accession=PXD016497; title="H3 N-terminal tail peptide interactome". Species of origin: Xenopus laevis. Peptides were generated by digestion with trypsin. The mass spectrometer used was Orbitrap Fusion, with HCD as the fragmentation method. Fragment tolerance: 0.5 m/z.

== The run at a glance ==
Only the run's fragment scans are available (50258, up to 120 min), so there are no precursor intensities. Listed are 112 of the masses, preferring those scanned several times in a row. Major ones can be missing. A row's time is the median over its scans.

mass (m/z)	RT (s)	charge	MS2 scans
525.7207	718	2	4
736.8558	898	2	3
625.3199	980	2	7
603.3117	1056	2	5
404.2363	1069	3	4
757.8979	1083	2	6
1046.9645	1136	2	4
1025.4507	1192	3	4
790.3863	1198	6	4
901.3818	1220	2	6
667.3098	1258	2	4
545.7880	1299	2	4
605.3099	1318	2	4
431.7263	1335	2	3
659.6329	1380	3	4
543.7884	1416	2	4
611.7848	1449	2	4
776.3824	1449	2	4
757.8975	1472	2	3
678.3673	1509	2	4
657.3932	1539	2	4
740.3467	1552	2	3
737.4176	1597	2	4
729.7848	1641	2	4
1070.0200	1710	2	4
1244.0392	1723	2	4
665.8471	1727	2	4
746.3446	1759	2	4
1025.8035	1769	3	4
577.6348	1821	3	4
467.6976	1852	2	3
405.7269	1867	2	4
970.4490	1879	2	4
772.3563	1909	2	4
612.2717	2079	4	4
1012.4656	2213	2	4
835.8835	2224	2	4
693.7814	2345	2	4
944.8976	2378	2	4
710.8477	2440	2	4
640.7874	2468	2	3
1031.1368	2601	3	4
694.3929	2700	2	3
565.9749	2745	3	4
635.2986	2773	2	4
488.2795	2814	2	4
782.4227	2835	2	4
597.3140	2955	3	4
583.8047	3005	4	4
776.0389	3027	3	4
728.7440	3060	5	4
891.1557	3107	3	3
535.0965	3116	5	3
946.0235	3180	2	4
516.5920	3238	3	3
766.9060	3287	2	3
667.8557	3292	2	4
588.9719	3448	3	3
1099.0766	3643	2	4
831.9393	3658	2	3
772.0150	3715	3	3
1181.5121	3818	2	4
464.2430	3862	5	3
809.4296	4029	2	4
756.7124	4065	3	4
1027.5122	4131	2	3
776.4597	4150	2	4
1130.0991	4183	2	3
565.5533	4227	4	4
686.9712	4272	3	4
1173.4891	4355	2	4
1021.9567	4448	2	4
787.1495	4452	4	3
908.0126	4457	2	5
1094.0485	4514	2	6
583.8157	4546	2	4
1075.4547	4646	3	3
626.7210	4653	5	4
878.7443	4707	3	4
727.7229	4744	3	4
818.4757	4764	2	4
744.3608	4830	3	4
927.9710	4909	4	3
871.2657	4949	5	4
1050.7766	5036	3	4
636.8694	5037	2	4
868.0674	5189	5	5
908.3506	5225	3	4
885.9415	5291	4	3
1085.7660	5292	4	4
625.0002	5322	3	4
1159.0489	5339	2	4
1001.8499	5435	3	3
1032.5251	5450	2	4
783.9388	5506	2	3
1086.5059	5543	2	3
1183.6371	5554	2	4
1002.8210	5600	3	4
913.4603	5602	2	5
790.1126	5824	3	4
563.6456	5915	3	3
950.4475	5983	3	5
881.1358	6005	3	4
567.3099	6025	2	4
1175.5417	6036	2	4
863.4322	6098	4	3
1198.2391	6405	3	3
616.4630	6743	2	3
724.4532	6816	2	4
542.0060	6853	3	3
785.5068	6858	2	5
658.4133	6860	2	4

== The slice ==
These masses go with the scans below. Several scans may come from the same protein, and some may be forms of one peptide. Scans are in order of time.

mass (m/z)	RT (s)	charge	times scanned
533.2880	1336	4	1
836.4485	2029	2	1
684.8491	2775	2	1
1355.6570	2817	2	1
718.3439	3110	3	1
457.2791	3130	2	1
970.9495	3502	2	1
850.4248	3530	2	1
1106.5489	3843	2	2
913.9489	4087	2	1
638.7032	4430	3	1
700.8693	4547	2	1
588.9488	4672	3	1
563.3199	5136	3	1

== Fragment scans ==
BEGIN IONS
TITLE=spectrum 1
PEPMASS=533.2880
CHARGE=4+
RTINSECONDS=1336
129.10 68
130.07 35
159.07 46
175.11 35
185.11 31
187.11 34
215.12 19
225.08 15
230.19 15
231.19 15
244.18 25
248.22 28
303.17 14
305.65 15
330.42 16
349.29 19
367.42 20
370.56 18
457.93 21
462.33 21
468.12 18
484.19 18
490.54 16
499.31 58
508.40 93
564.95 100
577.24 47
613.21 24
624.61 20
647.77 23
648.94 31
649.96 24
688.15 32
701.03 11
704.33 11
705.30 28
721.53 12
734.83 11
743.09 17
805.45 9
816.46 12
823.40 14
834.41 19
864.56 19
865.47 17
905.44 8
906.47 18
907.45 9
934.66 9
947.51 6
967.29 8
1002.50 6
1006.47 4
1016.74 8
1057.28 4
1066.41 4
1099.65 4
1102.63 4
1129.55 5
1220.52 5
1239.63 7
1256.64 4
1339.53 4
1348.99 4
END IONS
Ion assignments: 248.22 = y2, 349.29 = y3, 175.11 = y3++, 462.33 = y4, 577.24 = y5, 705.30 = y6, 834.41 = y7, 905.44 = y8, 1002.50 = y9, 457.93 = b8++, 508.40 = b9++, 564.95 = b10++, 613.21 = b11++, 648.94 = b12++, 129.10 = y1-H2O, 230.19 = y2-H2O, 231.19 = y2-NH3, 816.46 = y7-H2O, 499.31 = b9-H2O++, 704.33 = b13-H2O++
Match: HGLHALRETLPAEQDLTTK
Certainty: 99%
From: a variant or close relative of Proteasome subunit alpha type (psma1.L, Q58E21)

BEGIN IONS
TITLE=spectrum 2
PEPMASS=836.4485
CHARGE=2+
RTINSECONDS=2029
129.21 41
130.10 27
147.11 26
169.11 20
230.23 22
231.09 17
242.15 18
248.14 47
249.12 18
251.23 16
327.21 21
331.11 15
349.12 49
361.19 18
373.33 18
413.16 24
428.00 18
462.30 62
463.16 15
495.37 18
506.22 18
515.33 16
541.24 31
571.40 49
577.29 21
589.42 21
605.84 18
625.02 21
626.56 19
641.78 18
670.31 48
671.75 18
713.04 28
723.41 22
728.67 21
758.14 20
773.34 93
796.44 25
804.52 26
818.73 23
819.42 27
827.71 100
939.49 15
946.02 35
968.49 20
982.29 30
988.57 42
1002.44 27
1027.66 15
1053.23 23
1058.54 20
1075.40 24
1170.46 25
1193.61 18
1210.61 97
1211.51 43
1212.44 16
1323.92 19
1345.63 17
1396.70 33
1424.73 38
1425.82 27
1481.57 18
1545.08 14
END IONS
Ion assignments: 147.11 = y1, 248.14 = y2, 349.12 = y3, 462.30 = y4, 577.29 = y5, 1002.44 = y9, 1345.63 = y12, 327.21 = b3, 670.31 = b6, 1210.61 = b11, 605.84 = b11++, 1424.73 = b13, 713.04 = b13++, 129.21 = y1-H2O, 230.23 = y2-H2O, 331.11 = y3-H2O, 1193.61 = b11-NH3, 939.49 = a9, 827.71 = precursor-H2O++, 463.16 = y4 isotope, 1211.51 = b11 isotope, 1425.82 = b13 isotope
Match: GLRETLPAEQDLTTK
Certainty: 99%
From: Proteasome subunit alpha type (psma1.L, Q58E21)

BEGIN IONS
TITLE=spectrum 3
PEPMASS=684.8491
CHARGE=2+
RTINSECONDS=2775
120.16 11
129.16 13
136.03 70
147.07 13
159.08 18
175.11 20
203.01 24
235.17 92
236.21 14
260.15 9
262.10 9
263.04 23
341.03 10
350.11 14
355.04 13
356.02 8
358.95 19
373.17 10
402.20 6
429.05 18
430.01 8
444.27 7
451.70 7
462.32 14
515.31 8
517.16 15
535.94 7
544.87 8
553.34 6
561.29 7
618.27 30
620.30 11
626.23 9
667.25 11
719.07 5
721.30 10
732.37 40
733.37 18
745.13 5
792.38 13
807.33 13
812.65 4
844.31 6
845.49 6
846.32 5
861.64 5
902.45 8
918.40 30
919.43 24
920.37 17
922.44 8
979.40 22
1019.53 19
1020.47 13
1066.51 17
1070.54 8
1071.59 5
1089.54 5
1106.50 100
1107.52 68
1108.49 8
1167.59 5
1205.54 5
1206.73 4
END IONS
Ion assignments: 175.11 = y1, 262.10 = y2, 462.32 = y4, 561.29 = y5, 618.27 = y6, 732.37 = y7, 918.40 = y8, 1019.53 = y9, 1106.50 = y10, 1205.54 = y11, 263.04 = b2, 350.11 = b3, 444.27 = y4-H2O, 544.87 = y10-H2O++, 235.17 = a2, 159.08 = W immonium, 733.37 = y7 isotope, 1020.47 = y9 isotope, 1206.73 = y11 isotope
Match: YVSTWNGVSISR
Certainty: 99%
From: Zona pellucida sperm-binding protein 4 (LOC108707913, A0A1L8HCZ2)

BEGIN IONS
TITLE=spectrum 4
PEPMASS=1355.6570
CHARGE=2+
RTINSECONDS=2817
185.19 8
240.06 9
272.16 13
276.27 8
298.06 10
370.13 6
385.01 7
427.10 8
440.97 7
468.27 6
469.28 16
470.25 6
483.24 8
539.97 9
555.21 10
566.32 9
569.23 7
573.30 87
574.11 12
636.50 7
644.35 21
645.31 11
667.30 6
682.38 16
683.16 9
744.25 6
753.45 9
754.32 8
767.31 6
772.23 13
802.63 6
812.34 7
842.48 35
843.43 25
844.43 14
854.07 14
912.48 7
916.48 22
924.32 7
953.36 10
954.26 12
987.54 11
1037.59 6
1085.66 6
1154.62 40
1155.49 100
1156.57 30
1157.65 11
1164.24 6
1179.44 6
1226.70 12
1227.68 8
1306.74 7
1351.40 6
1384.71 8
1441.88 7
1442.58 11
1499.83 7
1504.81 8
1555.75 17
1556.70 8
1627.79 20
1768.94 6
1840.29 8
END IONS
Ion assignments: 276.27 = y2, 573.30 = y5, 916.48 = y10, 987.54 = y11, 1226.70 = y14, 1384.71 = y16, 1441.88 = y17, 1768.94 = y22, 1154.62 = y29++, 185.19 = b2, 272.16 = b3, 772.23 = b9, 555.21 = y5-H2O, 842.48 = y9-NH3, 483.24 = b5-NH3, 569.23 = b6-H2O, 744.25 = a9, 644.35 = y6 or b7, 1155.49 = y13 or b14, 1555.75 = y19 or b20, 574.11 = y5 isotope, 1227.68 = y14 isotope
Match: LASMPSGGAVAAAAGGGSAAPAAGGSAAPAEEK
Certainty: 99%
From: Large ribosomal subunit protein P2 (rplp2.S, Q6GQC6)

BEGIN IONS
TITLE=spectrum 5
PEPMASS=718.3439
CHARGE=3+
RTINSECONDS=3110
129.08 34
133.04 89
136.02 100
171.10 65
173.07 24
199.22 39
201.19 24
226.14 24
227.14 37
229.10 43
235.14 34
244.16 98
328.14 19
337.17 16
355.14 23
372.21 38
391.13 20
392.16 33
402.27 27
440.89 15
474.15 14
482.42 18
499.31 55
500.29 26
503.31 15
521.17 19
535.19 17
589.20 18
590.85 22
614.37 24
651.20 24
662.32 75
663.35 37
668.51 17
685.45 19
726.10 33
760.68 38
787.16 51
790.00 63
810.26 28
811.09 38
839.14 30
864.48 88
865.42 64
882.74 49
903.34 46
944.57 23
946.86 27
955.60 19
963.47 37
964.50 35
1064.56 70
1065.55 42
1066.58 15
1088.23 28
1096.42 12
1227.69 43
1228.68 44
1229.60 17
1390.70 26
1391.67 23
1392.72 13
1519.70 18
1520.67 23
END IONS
Ion assignments: 402.27 = y3, 499.31 = y4, 662.32 = y5, 864.48 = y7, 963.47 = y8, 482.42 = y8++, 1064.56 = y9, 1227.69 = y10, 614.37 = y10++, 1390.70 = y11, 1519.70 = y12, 760.68 = y12++, 810.26 = y13++, 955.60 = y15++, 244.16 = b2, 372.21 = b3, 535.19 = b4, 129.08 = y1-H2O, 226.14 = b2-H2O, 355.14 = b3-NH3, 136.02 = Y immonium, 663.35 = y5 isotope, 1065.55 = y9 isotope, 1391.67 = y11 isotope
Match: DQQYVEYYTVSDYPVRK
Certainty: 99%
From: Zona pellucida sperm-binding protein 4 (LOC108707913, A0A1L8HCZ2)

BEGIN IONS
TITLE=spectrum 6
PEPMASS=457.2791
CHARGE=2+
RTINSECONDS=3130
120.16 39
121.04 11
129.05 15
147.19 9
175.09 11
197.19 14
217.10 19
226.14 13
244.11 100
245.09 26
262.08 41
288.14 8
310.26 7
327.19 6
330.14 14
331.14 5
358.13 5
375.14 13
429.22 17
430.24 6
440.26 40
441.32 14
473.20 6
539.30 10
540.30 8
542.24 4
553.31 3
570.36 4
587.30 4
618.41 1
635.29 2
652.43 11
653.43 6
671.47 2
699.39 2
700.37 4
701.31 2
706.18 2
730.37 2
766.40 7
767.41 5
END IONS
Ion assignments: 147.19 = y1, 244.11 = y2, 440.26 = y4, 539.30 = y5, 652.43 = y6, 766.40 = y7, 262.08 = b2, 375.14 = b3, 767.41 = b7, 129.05 = y1-H2O, 226.14 = y2-H2O, 358.13 = b3-NH3, 553.31 = b5-H2O, 441.32 = y4 isotope
Match: FNLVPVPK
Certainty: 99%
From: Gelsolin (gsn.S, A0A8J0TN99)

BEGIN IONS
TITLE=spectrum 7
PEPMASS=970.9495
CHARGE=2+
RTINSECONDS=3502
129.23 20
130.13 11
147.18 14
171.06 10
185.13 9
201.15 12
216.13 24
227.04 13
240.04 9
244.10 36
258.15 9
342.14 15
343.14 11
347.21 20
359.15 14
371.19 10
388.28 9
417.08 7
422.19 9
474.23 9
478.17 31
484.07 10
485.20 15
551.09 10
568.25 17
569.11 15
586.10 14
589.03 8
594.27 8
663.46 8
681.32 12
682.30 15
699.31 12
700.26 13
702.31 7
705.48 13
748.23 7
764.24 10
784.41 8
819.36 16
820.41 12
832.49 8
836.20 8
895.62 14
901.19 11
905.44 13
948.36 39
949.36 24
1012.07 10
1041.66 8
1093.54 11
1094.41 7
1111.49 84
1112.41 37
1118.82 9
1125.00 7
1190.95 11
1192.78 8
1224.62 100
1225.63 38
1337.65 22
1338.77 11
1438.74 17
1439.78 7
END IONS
Ion assignments: 147.18 = y1, 347.21 = y3, 478.17 = y4, 705.48 = y6, 819.36 = y7, 948.36 = y8, 1111.49 = y9, 1224.62 = y10, 1337.65 = y11, 1438.74 = y12, 244.10 = b2, 359.15 = b3, 258.15 = y2-H2O, 1093.54 = y9-H2O, 227.04 = b2-NH3, 342.14 = b3-NH3, 485.20 = b5-H2O, 699.31 = b7-H2O, 700.26 = b7-NH3, 216.13 = a2, 949.36 = y8 isotope, 1112.41 = y9 isotope, 1225.63 = y10 isotope, 1338.77 = y11 isotope, 1439.78 = y12 isotope
Match: NEDGSTIIYENNLMAEK
Certainty: 99%
From: Zona pellucida sperm-binding protein 4 (LOC108707913, A0A1L8HCZ2)

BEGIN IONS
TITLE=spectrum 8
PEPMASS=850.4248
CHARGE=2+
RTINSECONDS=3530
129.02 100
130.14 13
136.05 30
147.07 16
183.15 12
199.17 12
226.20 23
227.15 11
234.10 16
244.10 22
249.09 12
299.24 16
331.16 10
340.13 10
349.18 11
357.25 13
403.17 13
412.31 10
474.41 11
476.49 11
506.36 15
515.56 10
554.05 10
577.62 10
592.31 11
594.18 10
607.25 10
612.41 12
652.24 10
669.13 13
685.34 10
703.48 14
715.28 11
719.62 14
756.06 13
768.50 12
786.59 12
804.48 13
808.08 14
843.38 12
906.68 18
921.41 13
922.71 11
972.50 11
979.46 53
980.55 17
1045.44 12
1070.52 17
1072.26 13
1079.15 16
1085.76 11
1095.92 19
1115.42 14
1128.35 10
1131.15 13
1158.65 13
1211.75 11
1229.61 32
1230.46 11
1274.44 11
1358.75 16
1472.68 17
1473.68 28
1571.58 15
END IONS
Ion assignments: 506.36 = y4, 768.50 = y6, 979.46 = y8, 1229.61 = y10, 1358.75 = y11, 1472.68 = y12, 1571.58 = y13, 786.59 = y13++, 703.48 = b6-H2O, 136.05 = Y immonium, 980.55 = y8 isotope, 1230.46 = y10 isotope
Match: KVNESYPNFDLFAR
Certainty: 99%
From: Protein DEK (dek.L, Q2KHP5)

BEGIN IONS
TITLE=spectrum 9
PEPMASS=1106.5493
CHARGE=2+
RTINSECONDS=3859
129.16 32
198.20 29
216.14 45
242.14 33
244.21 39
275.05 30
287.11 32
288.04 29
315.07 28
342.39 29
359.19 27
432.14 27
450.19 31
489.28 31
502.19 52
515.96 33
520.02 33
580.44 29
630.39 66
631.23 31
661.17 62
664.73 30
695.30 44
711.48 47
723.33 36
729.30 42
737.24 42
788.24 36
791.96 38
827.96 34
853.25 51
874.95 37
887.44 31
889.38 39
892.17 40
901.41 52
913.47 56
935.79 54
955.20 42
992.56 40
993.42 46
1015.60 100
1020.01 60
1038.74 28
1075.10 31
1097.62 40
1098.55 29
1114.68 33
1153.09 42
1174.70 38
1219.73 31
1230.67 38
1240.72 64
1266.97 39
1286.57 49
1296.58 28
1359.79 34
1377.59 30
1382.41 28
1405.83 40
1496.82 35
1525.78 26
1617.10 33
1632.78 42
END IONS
Ion assignments: 275.05 = y2, 502.19 = y4, 630.39 = y5, 729.30 = y6, 901.41 = y8, 1015.60 = y9, 1114.68 = y10, 450.19 = b5, 432.14 = b5-H2O, 1097.62 = precursor-H2O++, 631.23 = y5 isotope
Match: YAGSALQYEDVNTAVQNLQK
Certainty: 90%
From: Vacuolar protein sorting-associated protein VTA1 homolog (vta1.L, Q66IX6)

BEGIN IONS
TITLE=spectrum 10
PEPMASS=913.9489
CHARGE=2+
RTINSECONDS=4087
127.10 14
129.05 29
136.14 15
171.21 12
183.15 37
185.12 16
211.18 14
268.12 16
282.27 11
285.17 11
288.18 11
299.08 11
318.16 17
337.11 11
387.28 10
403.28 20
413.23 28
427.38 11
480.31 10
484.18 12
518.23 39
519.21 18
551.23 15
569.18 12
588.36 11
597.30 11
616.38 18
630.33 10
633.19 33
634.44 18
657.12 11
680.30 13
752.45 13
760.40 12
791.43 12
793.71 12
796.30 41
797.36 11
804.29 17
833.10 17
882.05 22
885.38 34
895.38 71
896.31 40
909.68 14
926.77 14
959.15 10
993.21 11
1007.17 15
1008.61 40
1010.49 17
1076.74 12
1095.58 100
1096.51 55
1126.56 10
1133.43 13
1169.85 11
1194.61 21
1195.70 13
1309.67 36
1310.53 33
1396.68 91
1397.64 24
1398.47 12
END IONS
Ion assignments: 796.30 = y6, 895.38 = y7, 1008.61 = y8, 1095.58 = y9, 1309.67 = y11, 1396.68 = y12, 318.16 = b3, 413.23 = b4-H2O, 403.28 = a4, 791.43 = a8, 518.23 = y4 or b5, 633.19 = y5 or b6, 1194.61 = y10 or b11, 797.36 = y6 isotope, 896.31 = y7 isotope, 1096.51 = y9 isotope, 1310.53 = y11 isotope, 1397.64 = y12 isotope
Match: YGPLSDVSIVYDQQSR
Certainty: 99%
From: RRM domain-containing protein (XELAEV_18047427mg, A0A974BUS9)

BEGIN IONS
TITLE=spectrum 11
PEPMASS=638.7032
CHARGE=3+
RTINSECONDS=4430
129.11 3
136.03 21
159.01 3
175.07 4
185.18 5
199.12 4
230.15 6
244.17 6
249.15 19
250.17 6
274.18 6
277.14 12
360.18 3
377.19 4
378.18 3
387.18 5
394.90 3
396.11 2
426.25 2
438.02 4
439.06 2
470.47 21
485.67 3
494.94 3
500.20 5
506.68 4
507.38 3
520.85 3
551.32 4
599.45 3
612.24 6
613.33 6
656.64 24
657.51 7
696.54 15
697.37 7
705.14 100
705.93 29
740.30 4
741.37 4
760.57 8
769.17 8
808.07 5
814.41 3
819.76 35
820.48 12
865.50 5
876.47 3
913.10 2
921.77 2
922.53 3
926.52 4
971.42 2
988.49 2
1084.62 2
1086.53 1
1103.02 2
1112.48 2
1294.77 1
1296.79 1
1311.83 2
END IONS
Ion assignments: 175.07 = y1, 988.49 = y8, 494.94 = y8++, 551.32 = y9++, 1311.83 = y11, 656.64 = y11++, 705.14 = y12++, 470.47 = y12+++, 769.17 = y13++, 819.76 = y14++, 277.14 = b2, 926.52 = b8, 360.18 = b3-H2O, 249.15 = a2, 136.03 = Y immonium
Match: YLTQPPIILNSVRFPR
Certainty: 99%
From: Zona pellucida sperm-binding protein 4 (LOC108707913, A0A1L8HCZ2)

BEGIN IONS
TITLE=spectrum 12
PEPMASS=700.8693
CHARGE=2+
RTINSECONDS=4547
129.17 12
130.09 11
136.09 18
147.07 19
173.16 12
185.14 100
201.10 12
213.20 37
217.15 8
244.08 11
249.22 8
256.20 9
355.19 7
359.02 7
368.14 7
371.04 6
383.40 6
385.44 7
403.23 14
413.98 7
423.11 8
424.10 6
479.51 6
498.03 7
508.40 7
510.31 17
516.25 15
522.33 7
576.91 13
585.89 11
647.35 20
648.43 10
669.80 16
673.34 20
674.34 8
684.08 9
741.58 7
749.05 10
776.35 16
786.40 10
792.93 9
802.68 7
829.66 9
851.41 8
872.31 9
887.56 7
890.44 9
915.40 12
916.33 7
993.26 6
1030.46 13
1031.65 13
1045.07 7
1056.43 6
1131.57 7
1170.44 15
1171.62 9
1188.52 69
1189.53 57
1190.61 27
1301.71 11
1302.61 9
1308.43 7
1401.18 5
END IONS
Ion assignments: 147.07 = y1, 423.11 = y3, 510.31 = y4, 673.34 = y5, 786.40 = y6, 915.40 = y7, 1030.46 = y8, 516.25 = y8++, 1131.57 = y9, 1188.52 = y10, 1301.71 = y11, 213.20 = b2, 129.17 = y1-H2O, 1170.44 = y10-H2O, 585.89 = y10-H2O++, 185.14 = a2, 136.09 = Y immonium, 674.34 = y5 isotope, 916.33 = y7 isotope, 1171.62 = y10-H2O isotope, 1189.53 = y10 isotope, 1302.61 = y11 isotope
Match: VLGTDELYSYLK
Certainty: 99%
From: non-specific serine/threonine protein kinase (csnk2a2.S, A0A1L8GF13)

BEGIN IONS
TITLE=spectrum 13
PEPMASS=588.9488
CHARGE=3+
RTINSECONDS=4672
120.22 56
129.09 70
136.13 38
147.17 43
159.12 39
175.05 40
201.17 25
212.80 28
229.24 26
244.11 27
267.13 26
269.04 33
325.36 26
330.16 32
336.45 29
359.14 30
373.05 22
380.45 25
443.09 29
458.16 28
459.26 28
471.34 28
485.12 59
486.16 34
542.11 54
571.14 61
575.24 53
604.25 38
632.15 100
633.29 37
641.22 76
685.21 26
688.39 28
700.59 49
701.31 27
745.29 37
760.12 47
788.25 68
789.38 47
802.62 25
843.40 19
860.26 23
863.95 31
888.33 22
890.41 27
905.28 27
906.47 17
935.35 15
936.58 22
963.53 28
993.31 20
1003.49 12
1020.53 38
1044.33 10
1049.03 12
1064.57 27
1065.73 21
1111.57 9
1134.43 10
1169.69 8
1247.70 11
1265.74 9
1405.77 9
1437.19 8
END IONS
Ion assignments: 147.17 = y1, 359.14 = y3, 575.24 = y5, 688.39 = y6, 905.28 = y8, 1020.53 = y9, 641.22 = y11++, 269.04 = b2, 485.12 = b4, 632.15 = b5, 745.29 = b6, 373.05 = b6++, 860.26 = b7, 760.12 = b13++, 129.09 = y1-H2O, 633.29 = b5 isotope, 906.47 = y8 isotope
Match: HMSEFLDCNLSELVK
Certainty: 99%
From: Proteasome subunit alpha type (psma1.L, Q58E21)

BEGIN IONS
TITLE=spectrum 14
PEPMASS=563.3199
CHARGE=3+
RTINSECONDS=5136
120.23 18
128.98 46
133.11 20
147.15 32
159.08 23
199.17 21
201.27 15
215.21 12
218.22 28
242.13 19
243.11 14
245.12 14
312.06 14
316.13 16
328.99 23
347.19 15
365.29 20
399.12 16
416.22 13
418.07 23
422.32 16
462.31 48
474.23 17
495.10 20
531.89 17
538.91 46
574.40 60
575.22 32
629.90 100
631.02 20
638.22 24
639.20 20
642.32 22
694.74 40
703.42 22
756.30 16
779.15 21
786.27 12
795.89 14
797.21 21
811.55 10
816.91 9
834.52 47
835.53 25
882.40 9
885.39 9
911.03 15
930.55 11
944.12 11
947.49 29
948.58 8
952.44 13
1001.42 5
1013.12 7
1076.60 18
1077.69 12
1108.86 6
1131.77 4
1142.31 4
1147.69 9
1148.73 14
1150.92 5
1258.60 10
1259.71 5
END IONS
Ion assignments: 147.15 = y1, 218.22 = y2, 365.29 = y3, 462.31 = y4, 703.42 = y6, 834.52 = y7, 418.07 = y7++, 947.49 = y8, 474.23 = y8++, 1076.60 = y9, 538.91 = y9++, 1147.69 = y10, 574.40 = y10++, 694.74 = y12++, 347.19 = y3-H2O, 930.55 = y8-NH3, 159.08 = a2, 120.23 = F immonium, 835.53 = y7 isotope, 948.58 = y8 isotope, 1077.69 = y9 isotope
Match: EGLLQAELMKLPFAK
Certainty: 99%
From: Phenylalanine--tRNA ligase alpha subunit B (farsa-b, Q7SYV0)

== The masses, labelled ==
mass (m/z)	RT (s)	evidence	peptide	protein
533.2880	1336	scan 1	HGLHALRETLPAEQDLTTK	a variant or close relative of psma1.L
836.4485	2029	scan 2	GLRETLPAEQDLTTK	psma1.L
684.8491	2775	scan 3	YVSTWNGVSISR	Zona pellucida sperm-binding protein 4 (A0A1L8HCZ2)
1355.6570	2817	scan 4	LASMPSGGAVAAAAGGGSAAPAAGGSAAPAEEK	rplp2.S
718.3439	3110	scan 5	DQQYVEYYTVSDYPVRK	Zona pellucida sperm-binding protein 4 (A0A1L8HCZ2)
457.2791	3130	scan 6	FNLVPVPK	gsn.S
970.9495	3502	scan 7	NEDGSTIIYENNLMAEK	Zona pellucida sperm-binding protein 4 (A0A1L8HCZ2)
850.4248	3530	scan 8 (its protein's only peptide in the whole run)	KVNESYPNFDLFAR	dek.L (rests on one peptide)
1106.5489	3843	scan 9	YAGSALQYEDVNTAVQNLQK	vta1.L
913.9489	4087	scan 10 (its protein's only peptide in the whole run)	YGPLSDVSIVYDQQSR	RRM domain-containing protein (A0A974BUS9) (rests on one peptide)
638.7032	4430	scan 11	YLTQPPIILNSVRFPR	Zona pellucida sperm-binding protein 4 (A0A1L8HCZ2)
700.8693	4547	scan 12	VLGTDELYSYLK	csnk2a2.S
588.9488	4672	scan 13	HMSEFLDCNLSELVK	psma1.L
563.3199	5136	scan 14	EGLLQAELMKLPFAK	farsa-b

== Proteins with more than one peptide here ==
- Scans 1, 2 and 13: 3 peptides of Proteasome subunit alpha type (psma1.L, Q58E21) or of its close relatives.
- Scans 3, 5, 7 and 11: 4 peptides of Zona pellucida sperm-binding protein 4 (LOC108707913, A0A1L8HCZ2). These scans cover residues 232-247, 277-305 and 353-369 of its 567 residues.